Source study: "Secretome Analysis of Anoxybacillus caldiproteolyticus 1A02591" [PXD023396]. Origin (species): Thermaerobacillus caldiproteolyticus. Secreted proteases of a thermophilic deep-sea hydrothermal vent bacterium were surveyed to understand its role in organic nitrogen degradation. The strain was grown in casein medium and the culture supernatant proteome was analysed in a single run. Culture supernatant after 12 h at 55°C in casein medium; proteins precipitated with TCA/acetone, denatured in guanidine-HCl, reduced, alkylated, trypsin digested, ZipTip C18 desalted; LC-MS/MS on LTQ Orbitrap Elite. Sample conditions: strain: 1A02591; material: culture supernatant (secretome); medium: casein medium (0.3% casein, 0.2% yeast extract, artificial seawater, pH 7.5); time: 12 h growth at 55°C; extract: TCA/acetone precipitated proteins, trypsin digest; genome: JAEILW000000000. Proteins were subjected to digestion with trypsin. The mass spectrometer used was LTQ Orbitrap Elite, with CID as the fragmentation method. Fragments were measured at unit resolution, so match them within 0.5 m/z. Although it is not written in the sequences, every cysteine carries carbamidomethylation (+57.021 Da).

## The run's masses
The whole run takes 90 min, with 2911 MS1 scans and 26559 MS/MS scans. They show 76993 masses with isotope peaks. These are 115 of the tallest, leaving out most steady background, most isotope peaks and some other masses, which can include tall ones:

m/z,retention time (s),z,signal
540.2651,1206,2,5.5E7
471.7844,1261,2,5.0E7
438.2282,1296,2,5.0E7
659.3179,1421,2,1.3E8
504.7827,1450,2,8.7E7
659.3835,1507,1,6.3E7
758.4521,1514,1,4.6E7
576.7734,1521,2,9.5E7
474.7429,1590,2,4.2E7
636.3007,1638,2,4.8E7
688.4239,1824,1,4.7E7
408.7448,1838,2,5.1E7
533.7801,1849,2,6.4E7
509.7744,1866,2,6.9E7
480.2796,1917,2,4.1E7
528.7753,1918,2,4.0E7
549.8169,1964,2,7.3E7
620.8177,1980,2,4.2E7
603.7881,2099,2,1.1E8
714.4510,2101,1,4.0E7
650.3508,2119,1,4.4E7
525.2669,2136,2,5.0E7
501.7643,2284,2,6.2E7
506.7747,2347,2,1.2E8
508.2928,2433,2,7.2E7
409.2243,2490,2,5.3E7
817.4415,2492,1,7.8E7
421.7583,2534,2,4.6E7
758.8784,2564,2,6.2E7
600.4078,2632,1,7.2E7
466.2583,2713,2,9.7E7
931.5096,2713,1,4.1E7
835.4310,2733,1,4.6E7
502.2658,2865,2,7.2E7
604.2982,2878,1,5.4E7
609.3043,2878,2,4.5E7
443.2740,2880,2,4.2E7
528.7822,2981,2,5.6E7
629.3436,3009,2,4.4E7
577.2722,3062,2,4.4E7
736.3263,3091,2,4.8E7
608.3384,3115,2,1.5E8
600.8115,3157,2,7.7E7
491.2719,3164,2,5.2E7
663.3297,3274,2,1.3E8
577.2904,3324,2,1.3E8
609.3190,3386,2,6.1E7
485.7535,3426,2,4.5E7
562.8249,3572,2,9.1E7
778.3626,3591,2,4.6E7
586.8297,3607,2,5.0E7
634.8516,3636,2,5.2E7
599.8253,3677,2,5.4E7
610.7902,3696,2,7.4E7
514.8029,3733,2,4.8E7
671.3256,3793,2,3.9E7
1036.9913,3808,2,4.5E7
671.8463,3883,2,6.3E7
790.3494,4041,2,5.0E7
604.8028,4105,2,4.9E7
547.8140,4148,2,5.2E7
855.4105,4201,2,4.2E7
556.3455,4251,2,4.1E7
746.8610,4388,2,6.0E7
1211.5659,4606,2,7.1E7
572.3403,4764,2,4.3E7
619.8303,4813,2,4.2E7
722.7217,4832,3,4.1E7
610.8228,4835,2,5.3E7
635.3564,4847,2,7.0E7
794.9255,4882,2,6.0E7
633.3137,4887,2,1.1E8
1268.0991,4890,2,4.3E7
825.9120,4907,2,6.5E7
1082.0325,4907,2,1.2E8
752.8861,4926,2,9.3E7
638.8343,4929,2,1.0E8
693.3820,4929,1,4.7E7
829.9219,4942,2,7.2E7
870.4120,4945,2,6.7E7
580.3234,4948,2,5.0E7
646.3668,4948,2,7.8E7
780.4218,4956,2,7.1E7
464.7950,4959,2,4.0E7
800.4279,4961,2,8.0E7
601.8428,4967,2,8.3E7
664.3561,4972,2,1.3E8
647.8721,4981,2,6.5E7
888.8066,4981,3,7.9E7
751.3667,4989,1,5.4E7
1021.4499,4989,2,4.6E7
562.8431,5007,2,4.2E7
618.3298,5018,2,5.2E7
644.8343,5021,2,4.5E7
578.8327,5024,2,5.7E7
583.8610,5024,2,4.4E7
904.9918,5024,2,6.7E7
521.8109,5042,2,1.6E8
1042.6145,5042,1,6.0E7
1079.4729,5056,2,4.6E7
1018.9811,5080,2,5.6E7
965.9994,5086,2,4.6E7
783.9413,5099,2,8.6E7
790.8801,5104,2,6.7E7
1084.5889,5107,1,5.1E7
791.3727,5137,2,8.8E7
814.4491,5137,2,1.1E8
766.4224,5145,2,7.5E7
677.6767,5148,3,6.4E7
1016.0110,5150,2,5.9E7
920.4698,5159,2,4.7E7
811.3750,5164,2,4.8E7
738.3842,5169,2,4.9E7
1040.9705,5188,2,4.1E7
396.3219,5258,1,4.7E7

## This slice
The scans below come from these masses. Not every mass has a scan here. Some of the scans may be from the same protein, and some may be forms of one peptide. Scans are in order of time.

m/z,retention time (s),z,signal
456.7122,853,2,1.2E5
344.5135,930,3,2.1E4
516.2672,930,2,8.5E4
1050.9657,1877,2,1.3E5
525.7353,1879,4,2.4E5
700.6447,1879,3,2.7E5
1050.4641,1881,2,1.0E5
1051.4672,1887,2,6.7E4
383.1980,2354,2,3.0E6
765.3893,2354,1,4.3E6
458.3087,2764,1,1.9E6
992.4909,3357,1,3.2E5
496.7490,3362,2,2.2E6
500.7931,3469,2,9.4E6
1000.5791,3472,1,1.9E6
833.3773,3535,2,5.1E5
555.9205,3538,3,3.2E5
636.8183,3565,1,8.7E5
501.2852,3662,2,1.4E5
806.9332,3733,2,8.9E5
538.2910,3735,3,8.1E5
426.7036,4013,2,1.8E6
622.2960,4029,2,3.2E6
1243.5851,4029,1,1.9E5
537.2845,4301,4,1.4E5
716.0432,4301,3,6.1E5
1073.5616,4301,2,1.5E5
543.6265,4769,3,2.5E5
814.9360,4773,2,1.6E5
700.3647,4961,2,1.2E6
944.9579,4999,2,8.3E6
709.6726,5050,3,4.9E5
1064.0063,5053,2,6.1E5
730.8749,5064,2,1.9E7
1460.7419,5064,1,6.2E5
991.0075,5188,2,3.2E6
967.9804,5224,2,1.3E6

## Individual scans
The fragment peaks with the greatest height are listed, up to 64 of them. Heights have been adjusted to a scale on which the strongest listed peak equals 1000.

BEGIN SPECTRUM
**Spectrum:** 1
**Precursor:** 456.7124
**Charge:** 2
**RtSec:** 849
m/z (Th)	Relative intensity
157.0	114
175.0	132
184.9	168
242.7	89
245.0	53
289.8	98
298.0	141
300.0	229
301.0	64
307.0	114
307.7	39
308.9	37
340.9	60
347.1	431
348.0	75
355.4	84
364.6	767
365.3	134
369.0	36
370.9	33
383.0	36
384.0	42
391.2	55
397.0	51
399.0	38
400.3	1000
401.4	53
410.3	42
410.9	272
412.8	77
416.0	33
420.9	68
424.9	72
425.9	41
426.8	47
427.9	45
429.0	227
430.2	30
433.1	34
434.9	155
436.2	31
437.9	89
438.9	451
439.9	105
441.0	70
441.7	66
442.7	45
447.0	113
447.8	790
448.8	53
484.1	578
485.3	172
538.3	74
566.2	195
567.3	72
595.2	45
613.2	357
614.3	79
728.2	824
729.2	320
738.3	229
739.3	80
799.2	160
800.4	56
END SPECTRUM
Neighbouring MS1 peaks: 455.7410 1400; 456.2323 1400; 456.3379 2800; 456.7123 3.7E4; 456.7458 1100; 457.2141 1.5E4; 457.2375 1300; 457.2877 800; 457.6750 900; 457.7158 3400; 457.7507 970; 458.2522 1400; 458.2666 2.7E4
Leading candidate: LADEHGDR (99%)
Peak assignments:
  175.0 y1+
  347.1 y3+
  484.1 y4+
  242.7 y4++
  613.2 y5+
  307.0 y5++
  728.2 y6+
  364.6 y6++
  799.2 y7+
  400.3 y7++
  184.9 b2+
  300.0 b3+
  429.0 b4+
  566.2 b5+
  738.3 b7+
  298.0 y5-H2O++
  157.0 a2+ or y1-H2O+
  447.8 precursor-H2O++
  430.2 b4+ M+1
  485.3 y4+ M+1
  567.3 b5+ M+1
  614.3 y5+ M+1
  729.2 y6+ M+1
  739.3 b7+ M+1
  800.4 y7+ M+1

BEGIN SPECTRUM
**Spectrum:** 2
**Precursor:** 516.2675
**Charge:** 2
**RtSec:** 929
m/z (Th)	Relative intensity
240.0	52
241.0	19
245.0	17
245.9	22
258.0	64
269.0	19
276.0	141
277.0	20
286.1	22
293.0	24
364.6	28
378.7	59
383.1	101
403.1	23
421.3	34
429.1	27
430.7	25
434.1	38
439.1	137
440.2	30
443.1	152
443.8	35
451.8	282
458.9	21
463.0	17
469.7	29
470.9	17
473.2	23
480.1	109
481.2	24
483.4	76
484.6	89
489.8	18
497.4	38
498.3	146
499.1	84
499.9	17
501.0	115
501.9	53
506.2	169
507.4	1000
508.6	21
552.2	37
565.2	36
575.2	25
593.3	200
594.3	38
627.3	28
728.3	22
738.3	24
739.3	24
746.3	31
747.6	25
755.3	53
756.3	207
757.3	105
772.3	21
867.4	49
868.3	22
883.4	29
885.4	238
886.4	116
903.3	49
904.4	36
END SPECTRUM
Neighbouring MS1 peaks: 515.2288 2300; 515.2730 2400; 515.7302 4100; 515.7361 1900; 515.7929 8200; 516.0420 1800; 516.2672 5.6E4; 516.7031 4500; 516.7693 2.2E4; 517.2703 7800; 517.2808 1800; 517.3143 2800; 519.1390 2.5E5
Leading candidate: ERGHIYEK (99%)
Peak assignments:
  276.0 y2+
  439.1 y3+
  552.2 y4+
  746.3 y6+
  451.8 y7++
  286.1 b2+
  480.1 b4+
  593.3 b5+
  756.3 b6+
  575.2 b5-H2O+
  738.3 b6-H2O+
  739.3 b6-NH3+
  867.4 b7-H2O+
  565.2 a5+
  885.4 b7+ or y7-NH3+
  507.4 precursor-H2O++
  440.2 y3+ M+1
  481.2 b4+ M+1
  594.3 b5+ M+1
  757.3 b6+ M+1

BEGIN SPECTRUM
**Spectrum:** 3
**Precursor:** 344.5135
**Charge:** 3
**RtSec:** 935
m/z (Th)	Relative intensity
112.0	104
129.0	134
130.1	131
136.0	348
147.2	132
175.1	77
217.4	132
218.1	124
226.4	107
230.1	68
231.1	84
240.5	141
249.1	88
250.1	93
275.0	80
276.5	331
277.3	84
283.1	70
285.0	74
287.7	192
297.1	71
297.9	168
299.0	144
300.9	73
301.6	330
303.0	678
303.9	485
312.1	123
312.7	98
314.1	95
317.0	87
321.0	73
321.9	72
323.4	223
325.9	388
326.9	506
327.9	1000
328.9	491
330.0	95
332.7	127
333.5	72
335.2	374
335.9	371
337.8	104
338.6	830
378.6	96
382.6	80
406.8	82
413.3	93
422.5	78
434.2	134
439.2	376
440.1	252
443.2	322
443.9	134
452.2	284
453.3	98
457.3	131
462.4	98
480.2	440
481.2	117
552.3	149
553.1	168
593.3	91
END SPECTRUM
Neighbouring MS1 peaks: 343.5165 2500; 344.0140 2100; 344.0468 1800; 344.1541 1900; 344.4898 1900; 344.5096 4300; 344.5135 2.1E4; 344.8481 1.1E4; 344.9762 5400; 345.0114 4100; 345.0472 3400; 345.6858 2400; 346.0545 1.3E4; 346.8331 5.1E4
The same neutral mass as scan 2, in a different charge state and at about the same time. Shared peaks include scan 2's b4+, b5+, y3+ and y4+.
Leading candidate: ERGHIYEK (95%)
Peak assignments:
  147.2 y1+
  439.2 y3+
  552.3 y4+
  301.6 y7+++
  480.2 b4+
  593.3 b5+
  297.1 b5++
  443.2 b7++
  276.5 y4++ or y2+
  338.6 precursor-H2O+++
  136.0 immonium Y
  481.2 b4+ M+1

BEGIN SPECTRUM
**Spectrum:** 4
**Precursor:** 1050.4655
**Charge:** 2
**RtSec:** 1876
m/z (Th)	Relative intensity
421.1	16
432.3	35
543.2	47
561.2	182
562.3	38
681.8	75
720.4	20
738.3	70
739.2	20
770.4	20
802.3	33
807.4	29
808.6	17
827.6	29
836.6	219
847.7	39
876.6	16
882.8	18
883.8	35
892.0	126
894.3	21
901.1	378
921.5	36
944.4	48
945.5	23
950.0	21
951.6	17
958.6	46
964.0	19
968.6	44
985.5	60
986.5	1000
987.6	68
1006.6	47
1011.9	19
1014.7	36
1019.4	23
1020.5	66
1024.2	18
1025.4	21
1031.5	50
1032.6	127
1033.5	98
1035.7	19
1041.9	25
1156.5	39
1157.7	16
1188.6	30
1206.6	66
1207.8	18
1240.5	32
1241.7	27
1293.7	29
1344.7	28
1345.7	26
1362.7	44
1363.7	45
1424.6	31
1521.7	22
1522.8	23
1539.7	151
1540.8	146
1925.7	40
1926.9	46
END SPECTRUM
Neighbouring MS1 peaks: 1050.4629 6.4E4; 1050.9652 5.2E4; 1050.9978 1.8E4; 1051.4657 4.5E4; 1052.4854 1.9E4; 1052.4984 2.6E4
Relative to scan 1, the neutral mass is about 1187.51 Da heavier. The peaks in common include that scan's b7+. Shifted by that mass, divided by the ion's charge: that scan's y1+ to 1362.7 (y10+ here), y4++ to 836.6 (y13++ here), y5++ to 901.1 (y14++ here), y6++ to 958.6 (y15++ here).
Leading candidate: LADEHGDRYVHMDEQER (99%)
Peak assignments:
  432.3 y3+
  561.2 y4+
  807.4 y6+
  944.4 y7+
  1206.6 y9+
  1362.7 y10+
  681.8 y10++
  836.6 y13++
  901.1 y14++
  958.6 y15++
  738.3 b7+
  894.3 b8+
  1156.5 b10+
  1293.7 b11+
  1424.6 b12+
  1539.7 b13+
  770.4 b13++
  543.2 y4-H2O+
  1025.4 y8-H2O+
  1188.6 y9-H2O+
  1344.7 y10-H2O+
  892.0 y14-H2O++
  1521.7 b13-H2O+
  1522.8 b13-NH3+
  562.3 y4+ M+1
  739.2 b7+ M+1
  945.5 y7+ M+1
  1363.7 y10+ M+1
  1540.8 b13+ M+1

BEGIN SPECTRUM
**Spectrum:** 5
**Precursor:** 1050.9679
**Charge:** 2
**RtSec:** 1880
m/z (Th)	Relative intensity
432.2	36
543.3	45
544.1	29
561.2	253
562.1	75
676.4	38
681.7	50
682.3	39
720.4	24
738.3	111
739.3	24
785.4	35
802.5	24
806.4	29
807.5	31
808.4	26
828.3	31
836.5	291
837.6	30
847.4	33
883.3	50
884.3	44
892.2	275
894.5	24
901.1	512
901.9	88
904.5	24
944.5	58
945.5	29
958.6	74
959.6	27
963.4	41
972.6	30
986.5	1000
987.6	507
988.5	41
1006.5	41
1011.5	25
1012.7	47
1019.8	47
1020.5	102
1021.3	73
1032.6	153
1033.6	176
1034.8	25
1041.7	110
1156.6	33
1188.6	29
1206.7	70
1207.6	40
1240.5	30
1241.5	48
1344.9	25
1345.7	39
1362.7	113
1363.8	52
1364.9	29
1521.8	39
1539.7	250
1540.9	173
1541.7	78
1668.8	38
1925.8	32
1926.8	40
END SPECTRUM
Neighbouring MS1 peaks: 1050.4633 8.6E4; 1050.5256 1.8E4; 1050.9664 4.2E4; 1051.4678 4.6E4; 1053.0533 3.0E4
Leading candidate: LADEHGDRYVHMDEQER selected as M+1 (99%)
Peak assignments:
  432.2 y3+
  561.2 y4+
  676.4 y5+
  807.5 y6+
  944.5 y7+
  1206.7 y9+
  1362.7 y10+
  836.5 y13++
  901.1 y14++
  958.6 y15++
  738.3 b7+
  894.5 b8+
  1156.6 b10+
  1539.7 b13+
  1668.8 b14+
  1925.8 b16+
  543.3 y4-H2O+
  1188.6 y9-H2O+
  1345.7 y10-NH3+
  892.2 y14-H2O++
  720.4 b7-H2O+
  1521.8 b13-H2O+
  1041.7 precursor-H2O++
  562.1 y4+ M+1
  739.3 b7+ M+1
  945.5 y7+ M+1
  1207.6 y9+ M+1
  1363.8 y10+ M+1
  1540.9 b13+ M+1
  1926.8 b16+ M+1

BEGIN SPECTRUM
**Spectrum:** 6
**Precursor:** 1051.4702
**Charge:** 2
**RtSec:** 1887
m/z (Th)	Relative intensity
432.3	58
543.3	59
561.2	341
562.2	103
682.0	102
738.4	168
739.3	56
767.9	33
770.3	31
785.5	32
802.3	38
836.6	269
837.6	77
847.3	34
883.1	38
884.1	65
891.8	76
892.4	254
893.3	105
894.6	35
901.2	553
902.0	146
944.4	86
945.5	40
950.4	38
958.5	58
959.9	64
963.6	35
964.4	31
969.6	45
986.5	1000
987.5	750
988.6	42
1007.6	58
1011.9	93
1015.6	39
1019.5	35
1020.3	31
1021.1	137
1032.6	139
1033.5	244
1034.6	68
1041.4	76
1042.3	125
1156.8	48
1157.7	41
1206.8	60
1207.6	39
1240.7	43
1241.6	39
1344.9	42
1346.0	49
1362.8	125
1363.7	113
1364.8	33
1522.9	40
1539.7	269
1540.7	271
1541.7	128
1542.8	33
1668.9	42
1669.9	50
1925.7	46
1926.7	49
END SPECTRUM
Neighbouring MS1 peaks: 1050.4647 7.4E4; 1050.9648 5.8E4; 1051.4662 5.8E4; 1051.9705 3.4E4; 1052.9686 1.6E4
Leading candidate: LADEHGDRYVHMDEQER selected as M+2 (99%)
Peak assignments:
  432.3 y3+
  561.2 y4+
  944.4 y7+
  1362.8 y10+
  682.0 y10++
  767.9 y12++
  836.6 y13++
  901.2 y14++
  958.5 y15++
  738.4 b7+
  894.6 b8+
  1156.8 b10+
  1539.7 b13+
  1668.9 b14+
  1925.7 b16+
  543.3 y4-H2O+
  1522.9 b13-NH3+
  1041.4 precursor-H2O++
  1042.3 precursor-NH3++
  562.2 y4+ M+1
  739.3 b7+ M+1
  945.5 y7+ M+1
  1157.7 b10+ M+1
  1363.7 y10+ M+1
  1540.7 b13+ M+1
  1669.9 b14+ M+1
  1926.7 b16+ M+1

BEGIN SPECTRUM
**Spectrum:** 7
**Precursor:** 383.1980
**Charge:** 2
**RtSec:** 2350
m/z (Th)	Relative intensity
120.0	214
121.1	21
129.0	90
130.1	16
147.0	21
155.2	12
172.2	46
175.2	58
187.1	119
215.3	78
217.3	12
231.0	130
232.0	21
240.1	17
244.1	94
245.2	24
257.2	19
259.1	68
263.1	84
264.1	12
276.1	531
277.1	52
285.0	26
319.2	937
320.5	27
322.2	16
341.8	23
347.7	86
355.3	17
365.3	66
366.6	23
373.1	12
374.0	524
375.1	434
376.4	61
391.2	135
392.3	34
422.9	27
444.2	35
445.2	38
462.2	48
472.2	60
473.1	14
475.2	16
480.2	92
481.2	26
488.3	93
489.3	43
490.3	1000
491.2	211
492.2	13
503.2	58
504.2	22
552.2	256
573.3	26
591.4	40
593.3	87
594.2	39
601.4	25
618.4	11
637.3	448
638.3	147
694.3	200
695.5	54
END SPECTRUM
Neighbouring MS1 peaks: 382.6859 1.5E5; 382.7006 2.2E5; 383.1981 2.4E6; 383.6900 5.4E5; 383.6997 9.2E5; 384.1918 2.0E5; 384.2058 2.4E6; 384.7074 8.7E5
Leading candidate: AGFDVTR (99%)
Peak assignments:
  175.2 y1+
  490.3 y4+
  637.3 y5+
  319.2 y5++
  694.3 y6+
  347.7 y6++
  129.0 b2+
  391.2 b4+
  573.3 b6-H2O+
  462.2 a5+
  276.1 y2+ or b3+
  374.0 precursor-H2O++
  120.0 immonium F
  392.3 b4+ M+1
  491.2 y4+ M+1
  638.3 y5+ M+1
  695.5 y6+ M+1

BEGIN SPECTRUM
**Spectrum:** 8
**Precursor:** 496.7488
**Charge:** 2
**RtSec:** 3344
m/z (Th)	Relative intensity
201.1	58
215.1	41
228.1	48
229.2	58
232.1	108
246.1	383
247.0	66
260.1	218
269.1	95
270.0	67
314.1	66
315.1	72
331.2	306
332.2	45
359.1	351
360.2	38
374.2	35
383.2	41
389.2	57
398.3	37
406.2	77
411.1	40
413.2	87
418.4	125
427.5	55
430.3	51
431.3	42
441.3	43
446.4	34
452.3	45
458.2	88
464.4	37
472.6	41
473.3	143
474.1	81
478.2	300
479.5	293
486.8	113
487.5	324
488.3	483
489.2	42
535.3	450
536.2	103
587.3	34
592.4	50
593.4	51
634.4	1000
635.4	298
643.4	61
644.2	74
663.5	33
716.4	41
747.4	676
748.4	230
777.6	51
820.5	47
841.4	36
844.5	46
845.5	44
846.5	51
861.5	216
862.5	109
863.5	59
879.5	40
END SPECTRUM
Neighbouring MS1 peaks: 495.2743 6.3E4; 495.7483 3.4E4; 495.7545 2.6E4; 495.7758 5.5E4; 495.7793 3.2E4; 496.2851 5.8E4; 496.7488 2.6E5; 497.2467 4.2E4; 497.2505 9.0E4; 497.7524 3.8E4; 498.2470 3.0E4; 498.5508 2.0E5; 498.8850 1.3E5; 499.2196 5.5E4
Leading candidate: MNIVEQMK (99%)
Peak assignments:
  406.2 y3+
  535.3 y4+
  634.4 y5+
  747.4 y6+
  374.2 y6++
  861.5 y7+
  246.1 b2+
  359.1 b3+
  458.2 b4+
  587.3 b5+
  846.5 b7+
  260.1 y2-H2O+
  389.2 y3-NH3+
  844.5 y7-NH3+
  228.1 b2-H2O+
  229.2 b2-NH3+
  441.3 b4-NH3+
  331.2 a3+
  487.5 precursor-H2O++
  360.2 b3+ M+1
  536.2 y4+ M+1
  635.4 y5+ M+1
  748.4 y6+ M+1
  862.5 y7+ M+1

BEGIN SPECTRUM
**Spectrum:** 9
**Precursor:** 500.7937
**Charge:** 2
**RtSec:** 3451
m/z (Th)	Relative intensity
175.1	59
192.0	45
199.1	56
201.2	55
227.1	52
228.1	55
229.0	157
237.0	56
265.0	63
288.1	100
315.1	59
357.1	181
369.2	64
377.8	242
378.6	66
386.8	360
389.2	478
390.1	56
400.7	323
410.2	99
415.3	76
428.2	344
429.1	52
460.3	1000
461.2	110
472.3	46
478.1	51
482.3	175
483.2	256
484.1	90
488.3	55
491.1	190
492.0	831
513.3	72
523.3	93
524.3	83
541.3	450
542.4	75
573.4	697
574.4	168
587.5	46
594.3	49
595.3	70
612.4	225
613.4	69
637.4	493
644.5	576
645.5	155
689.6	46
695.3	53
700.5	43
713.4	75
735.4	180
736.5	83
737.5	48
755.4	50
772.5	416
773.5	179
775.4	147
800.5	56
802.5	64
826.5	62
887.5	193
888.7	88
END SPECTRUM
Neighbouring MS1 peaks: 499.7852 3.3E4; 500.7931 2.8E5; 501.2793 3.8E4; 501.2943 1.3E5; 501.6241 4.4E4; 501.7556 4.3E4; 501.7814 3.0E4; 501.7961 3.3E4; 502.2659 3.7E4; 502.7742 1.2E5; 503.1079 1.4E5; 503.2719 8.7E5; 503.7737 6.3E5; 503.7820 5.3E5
Leading candidate: IDQALATLR (99%)
Peak assignments:
  175.1 y1+
  288.1 y2+
  389.2 y3+
  460.3 y4+
  573.4 y5+
  644.5 y6+
  772.5 y7+
  386.8 y7++
  887.5 y8+
  229.0 b2+
  357.1 b3+
  428.2 b4+
  541.3 b5+
  612.4 b6+
  713.4 b7+
  826.5 b8+
  755.4 y7-NH3+
  377.8 y7-H2O++
  410.2 b4-H2O+
  523.3 b5-H2O+
  594.3 b6-H2O+
  595.3 b6-NH3+
  695.3 b7-H2O+
  201.2 a2+
  513.3 a5+
  492.0 precursor-H2O++
  390.1 y3+ M+1
  429.1 b4+ M+1
  461.2 y4+ M+1
  542.4 b5+ M+1
  574.4 y5+ M+1
  613.4 b6+ M+1
  645.5 y6+ M+1
  773.5 y7+ M+1
  888.7 y8+ M+1

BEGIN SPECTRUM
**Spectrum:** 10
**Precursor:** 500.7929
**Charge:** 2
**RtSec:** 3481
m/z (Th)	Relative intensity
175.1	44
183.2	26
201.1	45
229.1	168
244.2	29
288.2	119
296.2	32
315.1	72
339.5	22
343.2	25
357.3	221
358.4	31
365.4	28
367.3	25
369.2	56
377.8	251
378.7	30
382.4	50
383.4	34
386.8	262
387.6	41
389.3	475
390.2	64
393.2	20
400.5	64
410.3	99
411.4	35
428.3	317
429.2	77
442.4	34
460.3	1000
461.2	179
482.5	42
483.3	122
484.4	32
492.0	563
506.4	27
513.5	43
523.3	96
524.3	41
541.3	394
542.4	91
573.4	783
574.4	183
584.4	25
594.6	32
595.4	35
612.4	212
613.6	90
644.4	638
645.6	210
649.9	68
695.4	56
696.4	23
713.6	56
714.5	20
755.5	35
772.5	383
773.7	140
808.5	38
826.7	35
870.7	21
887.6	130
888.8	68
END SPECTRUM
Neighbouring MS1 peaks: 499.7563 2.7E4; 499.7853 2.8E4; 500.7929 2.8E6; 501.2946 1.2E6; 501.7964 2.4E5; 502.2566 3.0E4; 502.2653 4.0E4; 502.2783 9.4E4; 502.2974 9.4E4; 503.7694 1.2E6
The same precursor as scan 9. Shared peaks include that scan's y2+, y3+, y4+, y5+, y6+, y7+, y7++ and y8+.
Leading candidate: IDQALATLR (99%)
Peak assignments:
  175.1 y1+
  288.2 y2+
  389.3 y3+
  460.3 y4+
  573.4 y5+
  644.4 y6+
  772.5 y7+
  386.8 y7++
  887.6 y8+
  229.1 b2+
  357.3 b3+
  428.3 b4+
  541.3 b5+
  612.4 b6+
  442.4 y4-H2O+
  755.5 y7-NH3+
  377.8 y7-H2O++
  410.3 b4-H2O+
  523.3 b5-H2O+
  595.4 b6-NH3+
  695.4 b7-H2O+
  808.5 b8-H2O+
  201.1 a2+
  492.0 precursor-H2O++
  358.4 b3+ M+1
  390.2 y3+ M+1
  429.2 b4+ M+1
  461.2 y4+ M+1
  542.4 b5+ M+1
  574.4 y5+ M+1
  613.6 b6+ M+1
  645.6 y6+ M+1
  773.7 y7+ M+1

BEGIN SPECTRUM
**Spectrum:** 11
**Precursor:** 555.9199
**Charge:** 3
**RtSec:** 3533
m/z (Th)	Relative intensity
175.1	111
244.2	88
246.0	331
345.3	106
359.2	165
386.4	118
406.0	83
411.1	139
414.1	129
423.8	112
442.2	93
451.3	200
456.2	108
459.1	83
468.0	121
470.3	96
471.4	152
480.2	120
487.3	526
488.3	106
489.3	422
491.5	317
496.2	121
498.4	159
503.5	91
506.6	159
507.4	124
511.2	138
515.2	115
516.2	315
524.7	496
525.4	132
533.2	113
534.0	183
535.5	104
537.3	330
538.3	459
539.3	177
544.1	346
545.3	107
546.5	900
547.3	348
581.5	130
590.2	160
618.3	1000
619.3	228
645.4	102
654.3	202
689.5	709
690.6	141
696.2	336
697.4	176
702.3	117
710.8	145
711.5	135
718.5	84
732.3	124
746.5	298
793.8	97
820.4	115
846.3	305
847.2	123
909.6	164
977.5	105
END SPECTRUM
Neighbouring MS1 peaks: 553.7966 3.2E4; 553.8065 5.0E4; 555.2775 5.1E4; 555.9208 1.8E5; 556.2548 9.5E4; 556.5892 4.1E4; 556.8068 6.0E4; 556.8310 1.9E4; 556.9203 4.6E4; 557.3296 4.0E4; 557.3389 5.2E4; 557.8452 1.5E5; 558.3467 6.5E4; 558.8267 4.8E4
Leading candidate: AHGDYSTNMAMQLAR (99%)
Peak assignments:
  175.1 y1+
  246.0 y2+
  359.2 y3+
  487.3 y4+
  244.2 y4++
  618.3 y5+
  689.5 y6+
  345.3 y6++
  820.4 y7+
  468.0 y8++
  544.1 b5+
  732.3 b7+
  846.3 b8+
  423.8 b8++
  489.3 b9++
  524.7 b10++
  590.2 b11++
  654.3 b12++
  710.8 b13++
  746.5 b14++
  480.2 b9-H2O++
  645.4 b12-H2O++
  488.3 y4+ M+1
  619.3 y5+ M+1
  690.6 y6+ M+1
  847.2 b8+ M+1

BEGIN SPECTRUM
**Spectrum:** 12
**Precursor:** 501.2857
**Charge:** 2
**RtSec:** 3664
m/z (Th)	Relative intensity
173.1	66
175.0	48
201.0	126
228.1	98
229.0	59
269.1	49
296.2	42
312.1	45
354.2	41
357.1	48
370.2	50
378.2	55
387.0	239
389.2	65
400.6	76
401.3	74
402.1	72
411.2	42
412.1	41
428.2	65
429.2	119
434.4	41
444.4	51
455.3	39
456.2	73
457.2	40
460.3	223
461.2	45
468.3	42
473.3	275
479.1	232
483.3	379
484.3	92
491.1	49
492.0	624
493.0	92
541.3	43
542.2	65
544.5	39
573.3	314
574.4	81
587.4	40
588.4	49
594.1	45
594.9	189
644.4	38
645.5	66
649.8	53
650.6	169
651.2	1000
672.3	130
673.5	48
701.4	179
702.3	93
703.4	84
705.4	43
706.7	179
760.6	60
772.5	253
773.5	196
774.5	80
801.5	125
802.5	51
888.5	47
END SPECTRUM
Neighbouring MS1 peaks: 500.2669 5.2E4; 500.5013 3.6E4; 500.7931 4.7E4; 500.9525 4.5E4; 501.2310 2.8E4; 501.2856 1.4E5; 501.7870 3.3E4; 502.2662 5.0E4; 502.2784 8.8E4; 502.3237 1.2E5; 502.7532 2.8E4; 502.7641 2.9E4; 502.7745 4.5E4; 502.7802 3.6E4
Compared with scan 9, this peptide measures about 0.98 Da heavier. The peaks in common include scan 9's y1+, y3+, y4+, y5+ and y6+.
Leading candidate: IDQ[Deamidated]ALATLR (60%)
Peak assignments:
  175.0 y1+
  389.2 y3+
  460.3 y4+
  573.3 y5+
  644.4 y6+
  888.5 y8+
  429.2 b4+
  542.2 b5+
  411.2 b4-H2O+
  201.0 a2+
  492.0 precursor-H2O++
  461.2 y4+ M+1
  574.4 y5+ M+1

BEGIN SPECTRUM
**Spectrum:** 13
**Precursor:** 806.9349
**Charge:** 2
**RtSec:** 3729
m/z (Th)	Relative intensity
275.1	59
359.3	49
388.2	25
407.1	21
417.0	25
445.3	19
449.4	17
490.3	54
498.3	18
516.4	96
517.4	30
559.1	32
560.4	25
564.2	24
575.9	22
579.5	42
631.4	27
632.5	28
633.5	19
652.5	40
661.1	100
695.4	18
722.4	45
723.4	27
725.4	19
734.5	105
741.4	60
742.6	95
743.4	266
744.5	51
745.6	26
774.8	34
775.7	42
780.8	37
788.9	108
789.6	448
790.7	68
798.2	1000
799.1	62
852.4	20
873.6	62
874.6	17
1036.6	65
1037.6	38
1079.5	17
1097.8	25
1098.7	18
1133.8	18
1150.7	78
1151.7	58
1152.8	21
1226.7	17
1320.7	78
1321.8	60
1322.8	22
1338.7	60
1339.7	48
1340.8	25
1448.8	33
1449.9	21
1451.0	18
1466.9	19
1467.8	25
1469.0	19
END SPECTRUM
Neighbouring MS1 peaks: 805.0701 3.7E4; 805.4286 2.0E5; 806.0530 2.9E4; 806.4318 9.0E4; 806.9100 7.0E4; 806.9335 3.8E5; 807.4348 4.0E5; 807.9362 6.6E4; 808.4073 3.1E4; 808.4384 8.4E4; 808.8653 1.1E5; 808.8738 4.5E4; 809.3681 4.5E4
Leading candidate: EYGLNYELDKIKK (99%)
Peak assignments:
  388.2 y3+
  516.4 y4+
  631.4 y5+
  873.6 y7+
  1036.6 y8+
  1150.7 y9+
  575.9 y9++
  632.5 y10++
  661.1 y11++
  742.6 y12++
  1338.7 b11+
  445.3 b4-H2O+
  722.4 b6-H2O+
  852.4 b7-NH3+
  1079.5 b9-H2O+
  1448.8 b12-H2O+
  798.2 precursor-H2O++
  517.4 y4+ M+1
  874.6 y7+ M+1
  1037.6 y8+ M+1
  1151.7 y9+ M+1
  1339.7 b11+ M+1
  1449.9 b12-H2O+ M+1

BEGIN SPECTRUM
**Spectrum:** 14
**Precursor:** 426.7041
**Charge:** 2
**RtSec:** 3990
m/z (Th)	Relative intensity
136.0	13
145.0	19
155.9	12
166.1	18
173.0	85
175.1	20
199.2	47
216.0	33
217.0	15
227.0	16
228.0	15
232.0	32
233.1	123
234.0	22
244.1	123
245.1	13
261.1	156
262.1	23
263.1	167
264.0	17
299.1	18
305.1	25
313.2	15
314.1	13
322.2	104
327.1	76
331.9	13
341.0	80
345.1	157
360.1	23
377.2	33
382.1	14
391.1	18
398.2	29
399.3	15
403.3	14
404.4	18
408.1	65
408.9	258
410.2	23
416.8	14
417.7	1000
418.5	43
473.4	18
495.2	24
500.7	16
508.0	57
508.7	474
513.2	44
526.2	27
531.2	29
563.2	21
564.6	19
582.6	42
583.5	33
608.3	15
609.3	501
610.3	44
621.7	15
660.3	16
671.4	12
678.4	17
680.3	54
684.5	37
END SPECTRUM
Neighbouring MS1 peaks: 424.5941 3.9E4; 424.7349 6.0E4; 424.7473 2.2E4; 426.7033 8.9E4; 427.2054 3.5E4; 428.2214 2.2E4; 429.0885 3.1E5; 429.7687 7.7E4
Leading candidate: DGATWFR (98%)
Peak assignments:
  175.1 y1+
  322.2 y2+
  609.3 y4+
  680.3 y5+
  341.0 y5++
  173.0 b2+
  244.1 b3+
  345.1 b4+
  531.2 b5+
  327.1 b4-H2O+
  513.2 b5-H2O+
  216.0 a3+
  417.7 precursor-H2O++
  610.3 y4+ M+1

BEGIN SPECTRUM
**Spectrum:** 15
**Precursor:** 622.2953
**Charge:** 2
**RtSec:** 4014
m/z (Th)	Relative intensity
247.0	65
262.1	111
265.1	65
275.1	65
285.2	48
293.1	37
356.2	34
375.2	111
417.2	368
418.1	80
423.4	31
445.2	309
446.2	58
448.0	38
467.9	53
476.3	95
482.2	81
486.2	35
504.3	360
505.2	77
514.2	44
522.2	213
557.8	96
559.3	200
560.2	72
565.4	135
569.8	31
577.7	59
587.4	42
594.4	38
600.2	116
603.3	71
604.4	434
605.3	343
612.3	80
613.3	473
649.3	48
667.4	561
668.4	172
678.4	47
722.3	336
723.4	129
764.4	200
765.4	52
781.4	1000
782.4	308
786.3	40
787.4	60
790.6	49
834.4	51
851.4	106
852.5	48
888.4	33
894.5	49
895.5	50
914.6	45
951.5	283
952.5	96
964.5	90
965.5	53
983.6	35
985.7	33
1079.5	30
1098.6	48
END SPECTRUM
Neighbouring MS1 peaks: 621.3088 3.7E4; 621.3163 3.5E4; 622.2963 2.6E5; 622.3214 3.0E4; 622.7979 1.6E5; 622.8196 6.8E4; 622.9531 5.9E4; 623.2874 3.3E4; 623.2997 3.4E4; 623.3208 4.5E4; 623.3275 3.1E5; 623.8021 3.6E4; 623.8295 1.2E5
Against scan 13, this peptide measures about 369.28 Da lighter. Shifted by that mass, divided by the ion's charge: scan 13's y5+ to 262.1 (y2+ here), y7+ to 504.3 (y4+ here), y8+ to 667.4 (y5+ here), y9+ to 781.4 (y6+ here), y11++ to 476.3 (y8++ here).
Leading candidate: EYGLNYELDK (99%)
Peak assignments:
  262.1 y2+
  375.2 y3+
  504.3 y4+
  667.4 y5+
  781.4 y6+
  894.5 y7+
  951.5 y8+
  476.3 y8++
  557.8 y9++
  293.1 b2+
  486.2 y4-H2O+
  649.3 y5-H2O+
  764.4 y6-NH3+
  275.1 b2-H2O+
  445.2 b4-H2O+
  559.3 b5-H2O+
  722.3 b6-H2O+
  851.4 b7-H2O+
  964.5 b8-H2O+
  1079.5 b9-H2O+
  265.1 a2+
  613.3 precursor-H2O++
  505.2 y4+ M+1
  668.4 y5+ M+1
  765.4 y6-NH3+ M+1
  782.4 y6+ M+1
  952.5 y8+ M+1

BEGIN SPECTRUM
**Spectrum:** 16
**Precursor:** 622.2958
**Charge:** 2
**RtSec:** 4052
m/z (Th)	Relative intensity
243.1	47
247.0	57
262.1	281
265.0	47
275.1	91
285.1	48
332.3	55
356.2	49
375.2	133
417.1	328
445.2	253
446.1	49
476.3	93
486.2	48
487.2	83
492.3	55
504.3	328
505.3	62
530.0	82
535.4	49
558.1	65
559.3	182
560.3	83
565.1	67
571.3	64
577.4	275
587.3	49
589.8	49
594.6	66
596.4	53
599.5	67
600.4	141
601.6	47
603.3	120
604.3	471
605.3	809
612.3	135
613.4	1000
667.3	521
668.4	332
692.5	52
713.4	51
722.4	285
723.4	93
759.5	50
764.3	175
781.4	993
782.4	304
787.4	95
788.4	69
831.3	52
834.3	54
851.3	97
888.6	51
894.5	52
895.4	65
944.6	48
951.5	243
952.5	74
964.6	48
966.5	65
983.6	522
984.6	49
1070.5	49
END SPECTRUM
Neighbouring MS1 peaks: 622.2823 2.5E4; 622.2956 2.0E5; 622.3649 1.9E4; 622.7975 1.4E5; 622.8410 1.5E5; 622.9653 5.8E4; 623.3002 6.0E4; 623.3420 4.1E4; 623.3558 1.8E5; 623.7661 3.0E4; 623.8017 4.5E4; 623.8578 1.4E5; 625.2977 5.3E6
The same precursor as scan 15. Recurring here: that scan's y2+, y3+, y4+, y5+, y6+, y7+, y8+ and y8++.
Leading candidate: EYGLNYELDK (99%)
Peak assignments:
  262.1 y2+
  375.2 y3+
  504.3 y4+
  667.3 y5+
  781.4 y6+
  894.5 y7+
  951.5 y8+
  476.3 y8++
  577.4 b5+
  487.2 y4-NH3+
  764.3 y6-NH3+
  275.1 b2-H2O+
  332.3 b3-H2O+
  445.2 b4-H2O+
  559.3 b5-H2O+
  722.4 b6-H2O+
  851.3 b7-H2O+
  265.0 a2+
  613.4 precursor-H2O++
  505.3 y4+ M+1
  723.4 b6-H2O+ M+1
  782.4 y6+ M+1
  952.5 y8+ M+1

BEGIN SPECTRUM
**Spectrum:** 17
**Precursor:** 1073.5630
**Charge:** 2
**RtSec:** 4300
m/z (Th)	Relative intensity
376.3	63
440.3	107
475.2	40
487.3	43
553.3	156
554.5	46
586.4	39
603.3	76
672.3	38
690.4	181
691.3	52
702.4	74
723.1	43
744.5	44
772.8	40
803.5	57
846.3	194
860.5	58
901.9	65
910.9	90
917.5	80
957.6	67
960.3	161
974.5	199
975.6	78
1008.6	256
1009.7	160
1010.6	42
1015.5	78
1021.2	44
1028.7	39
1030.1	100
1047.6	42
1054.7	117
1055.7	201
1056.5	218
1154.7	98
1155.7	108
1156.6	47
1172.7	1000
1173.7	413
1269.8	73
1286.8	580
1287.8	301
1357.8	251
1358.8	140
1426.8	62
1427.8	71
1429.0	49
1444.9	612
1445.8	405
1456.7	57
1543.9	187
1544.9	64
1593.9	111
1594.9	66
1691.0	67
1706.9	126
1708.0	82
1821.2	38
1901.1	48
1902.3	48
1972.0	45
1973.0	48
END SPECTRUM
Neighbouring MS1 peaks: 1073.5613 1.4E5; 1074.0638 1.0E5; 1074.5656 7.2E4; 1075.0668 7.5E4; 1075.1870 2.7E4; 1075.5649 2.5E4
Leading candidate: VQVEFVSANPTGNLHLGHAR (99%)
Peak assignments:
  440.3 y4+
  553.3 y5+
  690.4 y6+
  803.5 y7+
  917.5 y8+
  1172.7 y11+
  1286.8 y12+
  1357.8 y13+
  1444.9 y14+
  723.1 y14++
  1543.9 y15+
  772.8 y15++
  1691.0 y16+
  846.3 y16++
  910.9 y17++
  960.3 y18++
  603.3 b5+
  702.4 b6+
  860.5 b8+
  1456.7 b14+
  1593.9 b15+
  1706.9 b16+
  1972.0 b19+
  1269.8 y12-NH3+
  1426.8 y14-H2O+
  1427.8 y14-NH3+
  586.4 b5-NH3+
  1054.7 b10-NH3+
  974.5 b9+ or y9+
  1154.7 b11-H2O+ or y11-H2O+
  1155.7 y11-NH3+ or b11-NH3+
  554.5 y5+ M+1
  691.3 y6+ M+1
  1173.7 y11+ M+1
  1287.8 y12+ M+1
  1358.8 y13+ M+1
  1429.0 y14-NH3+ M+1
  1445.8 y14+ M+1
  1544.9 y15+ M+1
  1594.9 b15+ M+1
  1708.0 b16+ M+1
  1973.0 b19+ M+1

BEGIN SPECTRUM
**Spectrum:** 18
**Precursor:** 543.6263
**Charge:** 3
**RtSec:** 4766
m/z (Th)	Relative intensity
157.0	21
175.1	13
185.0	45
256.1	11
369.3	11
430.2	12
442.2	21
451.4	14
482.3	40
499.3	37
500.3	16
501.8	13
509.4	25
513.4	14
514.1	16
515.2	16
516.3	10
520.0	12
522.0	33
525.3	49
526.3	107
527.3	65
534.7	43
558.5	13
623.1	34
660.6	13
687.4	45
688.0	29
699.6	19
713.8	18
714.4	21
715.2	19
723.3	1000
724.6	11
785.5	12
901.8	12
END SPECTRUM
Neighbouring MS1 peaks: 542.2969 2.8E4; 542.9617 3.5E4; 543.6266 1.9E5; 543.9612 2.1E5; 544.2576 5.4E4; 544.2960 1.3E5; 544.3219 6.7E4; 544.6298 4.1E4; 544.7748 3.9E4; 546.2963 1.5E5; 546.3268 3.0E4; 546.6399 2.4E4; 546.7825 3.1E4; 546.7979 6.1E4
Leading candidate: AIAEEIINHFDKTK (90%)
Peak assignments:
  623.1 y10++
  687.4 y11++
  723.3 y12++
  482.3 y12+++
  185.0 b2+
  157.0 a2+

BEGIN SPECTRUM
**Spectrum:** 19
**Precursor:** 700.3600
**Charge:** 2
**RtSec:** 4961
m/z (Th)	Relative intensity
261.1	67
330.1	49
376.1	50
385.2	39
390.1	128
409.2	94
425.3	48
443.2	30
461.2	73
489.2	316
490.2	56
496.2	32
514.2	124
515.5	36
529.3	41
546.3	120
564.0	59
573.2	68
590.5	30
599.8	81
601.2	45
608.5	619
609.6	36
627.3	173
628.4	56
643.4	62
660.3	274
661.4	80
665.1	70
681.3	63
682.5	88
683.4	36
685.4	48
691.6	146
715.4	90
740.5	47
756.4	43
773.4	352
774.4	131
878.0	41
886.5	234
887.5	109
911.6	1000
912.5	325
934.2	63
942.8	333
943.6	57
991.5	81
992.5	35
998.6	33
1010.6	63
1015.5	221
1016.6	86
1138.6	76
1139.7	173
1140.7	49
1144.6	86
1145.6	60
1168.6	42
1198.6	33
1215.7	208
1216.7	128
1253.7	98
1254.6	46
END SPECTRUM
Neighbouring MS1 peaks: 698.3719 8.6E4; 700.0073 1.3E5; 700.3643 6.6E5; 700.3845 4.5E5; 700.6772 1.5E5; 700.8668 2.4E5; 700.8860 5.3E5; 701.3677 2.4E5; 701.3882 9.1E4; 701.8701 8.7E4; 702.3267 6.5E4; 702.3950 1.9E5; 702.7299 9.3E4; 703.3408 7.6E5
Leading candidate: AIAEEIINHFDK (90%)
Peak assignments:
  409.2 y3+
  546.3 y4+
  660.3 y5+
  773.4 y6+
  886.5 y7+
  1015.5 y8+
  1144.6 y9+
  1215.7 y10+
  608.5 y10++
  665.1 y11++
  385.2 b4+
  514.2 b5+
  627.3 b6+
  740.5 b7+
  991.5 b9+
  1138.6 b10+
  1253.7 b11+
  529.3 y4-NH3+
  756.4 y6-NH3+
  998.6 y8-NH3+
  1198.6 y10-NH3+
  496.2 b5-H2O+
  691.6 precursor-H2O++
  628.4 b6+ M+1
  661.4 y5+ M+1
  774.4 y6+ M+1
  887.5 y7+ M+1
  992.5 b9+ M+1
  1016.6 y8+ M+1
  1145.6 y9+ M+1
  1216.7 y10+ M+1
  1254.6 b11+ M+1

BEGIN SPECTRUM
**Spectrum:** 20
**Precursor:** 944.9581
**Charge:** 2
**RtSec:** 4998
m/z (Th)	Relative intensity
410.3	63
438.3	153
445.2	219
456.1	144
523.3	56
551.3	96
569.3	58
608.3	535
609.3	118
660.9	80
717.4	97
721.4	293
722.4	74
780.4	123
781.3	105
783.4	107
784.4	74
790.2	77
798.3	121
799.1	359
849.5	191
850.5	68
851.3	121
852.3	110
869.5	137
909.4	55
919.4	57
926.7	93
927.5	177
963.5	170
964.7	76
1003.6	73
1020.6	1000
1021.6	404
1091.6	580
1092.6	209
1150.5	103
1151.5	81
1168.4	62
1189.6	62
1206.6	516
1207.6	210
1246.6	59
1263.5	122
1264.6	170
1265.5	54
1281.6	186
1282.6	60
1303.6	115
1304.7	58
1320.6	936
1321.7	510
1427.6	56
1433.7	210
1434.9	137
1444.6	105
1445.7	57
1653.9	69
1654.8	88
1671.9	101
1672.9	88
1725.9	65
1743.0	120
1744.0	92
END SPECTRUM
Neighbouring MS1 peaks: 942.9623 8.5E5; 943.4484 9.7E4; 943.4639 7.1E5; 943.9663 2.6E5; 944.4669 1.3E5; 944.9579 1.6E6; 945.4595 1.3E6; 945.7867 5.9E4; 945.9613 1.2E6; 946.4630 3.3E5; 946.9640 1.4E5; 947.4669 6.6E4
Leading candidate: EYYINDAGNQIYNLAK (99%)
Peak assignments:
  445.2 y4+
  608.3 y5+
  721.4 y6+
  849.5 y7+
  963.5 y8+
  1020.6 y9+
  1091.6 y10+
  1206.6 y11+
  1320.6 y12+
  660.9 y12++
  1433.7 y13+
  717.4 y13++
  799.1 y14++
  456.1 b3+
  569.3 b4+
  798.3 b6+
  869.5 b7+
  1168.4 b10+
  1281.6 b11+
  1444.6 b12+
  1003.6 y9-NH3+
  1189.6 y11-NH3+
  1303.6 y12-NH3+
  438.3 b3-H2O+
  551.3 b4-H2O+
  780.4 b6-H2O+
  851.3 b7-H2O+
  909.4 b8-NH3+
  1150.5 b10-H2O+
  1263.5 b11-H2O+
  1264.6 b11-NH3+
  1427.6 b12-NH3+
  1653.9 b14-H2O+
  1654.8 b14-NH3+
  609.3 y5+ M+1
  722.4 y6+ M+1
  850.5 y7+ M+1
  964.7 y8+ M+1
  1021.6 y9+ M+1
  1092.6 y10+ M+1
  1151.5 b10-H2O+ M+1
  1207.6 y11+ M+1
  1265.5 b11-NH3+ M+1
  1282.6 b11+ M+1
  1304.7 y12-NH3+ M+1
  1321.7 y12+ M+1
  1445.7 b12+ M+1

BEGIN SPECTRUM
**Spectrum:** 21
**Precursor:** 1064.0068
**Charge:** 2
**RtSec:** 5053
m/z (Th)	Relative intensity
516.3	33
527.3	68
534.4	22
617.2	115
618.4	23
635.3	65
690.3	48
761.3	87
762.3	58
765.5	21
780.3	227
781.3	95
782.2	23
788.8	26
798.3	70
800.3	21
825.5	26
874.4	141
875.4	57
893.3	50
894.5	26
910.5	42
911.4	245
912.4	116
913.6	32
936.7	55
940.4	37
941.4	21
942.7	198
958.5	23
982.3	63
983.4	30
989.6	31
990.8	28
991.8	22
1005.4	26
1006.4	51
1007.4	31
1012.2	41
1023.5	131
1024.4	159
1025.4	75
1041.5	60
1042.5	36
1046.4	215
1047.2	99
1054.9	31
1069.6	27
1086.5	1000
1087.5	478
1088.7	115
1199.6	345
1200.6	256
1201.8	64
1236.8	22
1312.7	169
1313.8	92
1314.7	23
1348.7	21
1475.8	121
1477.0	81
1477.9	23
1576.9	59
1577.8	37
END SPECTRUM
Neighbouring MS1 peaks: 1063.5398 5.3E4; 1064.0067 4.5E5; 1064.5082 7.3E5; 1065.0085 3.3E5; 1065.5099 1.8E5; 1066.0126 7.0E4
Leading candidate: QDGSYTYLLPDIAYHQDK (99%)
Peak assignments:
  527.3 y4+
  690.3 y5+
  761.3 y6+
  874.4 y7+
  989.6 y8+
  1086.5 y9+
  1199.6 y10+
  1312.7 y11+
  1475.8 y12+
  1576.9 y13+
  942.7 y16++
  1041.5 b9+
  1069.6 y9-NH3+
  635.3 b6-NH3+
  798.3 b7-NH3+
  910.5 b8-H2O+
  911.4 b8-NH3+
  1023.5 b9-H2O+
  1024.4 b9-NH3+
  1348.7 b12-H2O+
  875.4 y7+ M+1
  912.4 b8-NH3+ M+1
  1025.4 b9-NH3+ M+1
  1042.5 b9+ M+1
  1087.5 y9+ M+1
  1200.6 y10+ M+1
  1313.8 y11+ M+1
  1477.0 y12+ M+1
  1577.8 y13+ M+1

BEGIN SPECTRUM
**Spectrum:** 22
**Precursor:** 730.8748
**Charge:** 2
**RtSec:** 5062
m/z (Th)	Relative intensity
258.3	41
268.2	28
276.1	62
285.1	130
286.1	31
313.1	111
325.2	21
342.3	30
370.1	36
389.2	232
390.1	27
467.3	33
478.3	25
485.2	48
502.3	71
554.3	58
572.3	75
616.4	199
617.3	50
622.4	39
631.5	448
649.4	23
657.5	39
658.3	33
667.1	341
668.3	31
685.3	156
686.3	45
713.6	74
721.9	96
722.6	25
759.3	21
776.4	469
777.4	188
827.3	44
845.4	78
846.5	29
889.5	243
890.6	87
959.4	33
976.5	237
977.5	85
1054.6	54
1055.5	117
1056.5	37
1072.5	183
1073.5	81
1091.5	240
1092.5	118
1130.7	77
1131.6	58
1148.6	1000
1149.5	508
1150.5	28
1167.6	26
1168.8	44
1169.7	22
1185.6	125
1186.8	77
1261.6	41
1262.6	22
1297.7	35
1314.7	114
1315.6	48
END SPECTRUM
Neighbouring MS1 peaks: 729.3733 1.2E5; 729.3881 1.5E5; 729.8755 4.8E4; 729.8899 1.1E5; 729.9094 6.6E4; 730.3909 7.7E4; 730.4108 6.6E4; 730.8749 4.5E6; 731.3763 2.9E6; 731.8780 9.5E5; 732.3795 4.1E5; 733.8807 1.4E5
Leading candidate: GAAIGDSLCNILEK (99%)
Peak assignments:
  276.1 y2+
  389.2 y3+
  502.3 y4+
  616.4 y5+
  776.4 y6+
  889.5 y7+
  976.5 y8+
  1091.5 y9+
  1148.6 y10+
  1261.6 y11+
  631.5 y11++
  667.1 y12++
  313.1 b4+
  370.1 b5+
  485.2 b6+
  572.3 b7+
  685.3 b8+
  845.4 b9+
  959.4 b10+
  1072.5 b11+
  1185.6 b12+
  1314.7 b13+
  759.3 y6-NH3+
  467.3 b6-H2O+
  554.3 b7-H2O+
  827.3 b9-H2O+
  1054.6 b11-H2O+
  1055.5 b11-NH3+
  1167.6 b12-H2O+
  1297.7 b13-NH3+
  285.1 a4+
  342.3 a5+
  721.9 precursor-H2O++
  390.1 y3+ M+1
  617.3 y5+ M+1
  686.3 b8+ M+1
  777.4 y6+ M+1
  846.5 b9+ M+1
  890.6 y7+ M+1
  977.5 y8+ M+1
  1056.5 b11-NH3+ M+1
  1092.5 y9+ M+1
  1149.5 y10+ M+1
  1186.8 b12+ M+1
  1262.6 y11+ M+1

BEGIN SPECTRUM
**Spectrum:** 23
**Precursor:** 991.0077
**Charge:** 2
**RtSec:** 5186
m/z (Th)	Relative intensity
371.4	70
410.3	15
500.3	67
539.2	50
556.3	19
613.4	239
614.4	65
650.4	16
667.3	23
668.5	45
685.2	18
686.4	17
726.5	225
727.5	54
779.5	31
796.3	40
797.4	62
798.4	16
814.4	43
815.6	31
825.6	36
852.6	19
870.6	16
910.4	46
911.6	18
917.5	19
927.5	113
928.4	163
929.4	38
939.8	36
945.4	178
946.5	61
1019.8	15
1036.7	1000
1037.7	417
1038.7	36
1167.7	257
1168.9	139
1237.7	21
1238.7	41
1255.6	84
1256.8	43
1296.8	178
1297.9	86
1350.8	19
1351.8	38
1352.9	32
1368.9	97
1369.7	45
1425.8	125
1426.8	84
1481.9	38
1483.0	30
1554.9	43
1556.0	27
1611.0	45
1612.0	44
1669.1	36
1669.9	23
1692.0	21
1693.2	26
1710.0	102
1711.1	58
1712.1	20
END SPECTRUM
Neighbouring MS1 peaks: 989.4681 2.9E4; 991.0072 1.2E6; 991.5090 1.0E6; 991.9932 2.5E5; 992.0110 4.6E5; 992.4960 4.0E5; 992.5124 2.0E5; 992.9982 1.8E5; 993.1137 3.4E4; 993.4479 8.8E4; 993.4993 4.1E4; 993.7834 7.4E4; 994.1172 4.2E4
Leading candidate: AGLANEEEMPNVILEVPR (99%)
Peak assignments:
  371.4 y3+
  500.3 y4+
  613.4 y5+
  726.5 y6+
  825.6 y7+
  939.8 y8+
  1036.7 y9+
  1167.7 y10+
  1296.8 y11+
  1425.8 y12+
  1554.9 y13+
  556.3 b6+
  814.4 b8+
  945.4 b9+
  1255.6 b12+
  1368.9 b13+
  1481.9 b14+
  1611.0 b15+
  1710.0 b16+
  410.3 b5-NH3+
  539.2 b6-NH3+
  667.3 b7-H2O+
  668.5 b7-NH3+
  796.3 b8-H2O+
  797.4 b8-NH3+
  927.5 b9-H2O+
  928.4 b9-NH3+
  1237.7 b12-H2O+
  1238.7 b12-NH3+
  1351.8 b13-NH3+
  1692.0 b16-H2O+
  614.4 y5+ M+1
  727.5 y6+ M+1
  798.4 b8-NH3+ M+1
  929.4 b9-NH3+ M+1
  946.5 b9+ M+1
  1037.7 y9+ M+1
  1168.9 y10+ M+1
  1256.8 b12+ M+1
  1297.9 y11+ M+1
  1352.9 b13-NH3+ M+1
  1426.8 y12+ M+1
  1483.0 b14+ M+1
  1556.0 y13+ M+1
  1612.0 b15+ M+1
  1693.2 b16-H2O+ M+1
  1711.1 b16+ M+1

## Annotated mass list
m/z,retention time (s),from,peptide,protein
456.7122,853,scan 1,LADEHGDR,argS
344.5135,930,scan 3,ERGHIYEK,argS
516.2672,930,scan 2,ERGHIYEK,argS
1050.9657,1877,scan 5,LADEHGDRYVHMDEQER selected as M+1,argS
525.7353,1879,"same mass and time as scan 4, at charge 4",LADEHGDRYVHMDEQER,argS
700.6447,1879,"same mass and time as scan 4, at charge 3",LADEHGDRYVHMDEQER,argS
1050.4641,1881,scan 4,LADEHGDRYVHMDEQER,argS
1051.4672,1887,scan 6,LADEHGDRYVHMDEQER selected as M+2,argS
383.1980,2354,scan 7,AGFDVTR,argS
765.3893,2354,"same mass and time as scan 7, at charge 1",AGFDVTR,argS
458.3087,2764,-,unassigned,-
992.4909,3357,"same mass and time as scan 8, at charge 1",MNIVEQMK,argS
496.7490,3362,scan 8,MNIVEQMK,argS
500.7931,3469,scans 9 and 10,IDQALATLR,argS
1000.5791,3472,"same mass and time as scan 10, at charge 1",IDQALATLR,argS
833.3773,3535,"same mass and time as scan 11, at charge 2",AHGDYSTNMAMQLAR,argS
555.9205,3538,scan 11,AHGDYSTNMAMQLAR,argS
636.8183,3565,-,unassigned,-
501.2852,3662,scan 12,IDQ[Deamidated]ALATLR (uncertain),"argS, if the peptide is right"
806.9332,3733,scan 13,EYGLNYELDKIKK,argS
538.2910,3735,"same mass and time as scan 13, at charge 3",EYGLNYELDKIKK,argS
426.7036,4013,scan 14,DGATWFR,argS
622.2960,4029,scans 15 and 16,EYGLNYELDK,argS
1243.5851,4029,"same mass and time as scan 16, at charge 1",EYGLNYELDK,argS
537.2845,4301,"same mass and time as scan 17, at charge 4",VQVEFVSANPTGNLHLGHAR,argS
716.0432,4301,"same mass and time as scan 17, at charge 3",VQVEFVSANPTGNLHLGHAR,argS
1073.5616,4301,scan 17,VQVEFVSANPTGNLHLGHAR,argS
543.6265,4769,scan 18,AIAEEIINHFDKTK,argS
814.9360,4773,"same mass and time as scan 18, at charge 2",AIAEEIINHFDKTK,argS
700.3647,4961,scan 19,AIAEEIINHFDK,argS
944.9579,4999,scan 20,EYYINDAGNQIYNLAK,argS
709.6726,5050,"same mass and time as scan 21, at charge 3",QDGSYTYLLPDIAYHQDK,argS
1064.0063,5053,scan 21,QDGSYTYLLPDIAYHQDK,argS
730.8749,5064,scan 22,GAAIGDSLCNILEK,argS
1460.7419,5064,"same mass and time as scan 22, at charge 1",GAAIGDSLCNILEK,argS
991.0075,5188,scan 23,AGLANEEEMPNVILEVPR,argS
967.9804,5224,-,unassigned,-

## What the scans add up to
- Scans 1, 2, 3, 4, 5, 6, 7, 8, 9, 10, 11, 13, 14, 15, 16, 17, 18, 19, 20, 21, 22 and 23: 17 peptides of Arginine--tRNA ligase (argS, A0A7W0BZG5, Thermaerobacillus caldiproteolyticus). These scans cover residues 1-8, 22-39, 42-56, 64-77, 125-181, 214-230, 236-248, 272-295 and 310-327 of its 556 residues. Scan 12 may belong here too.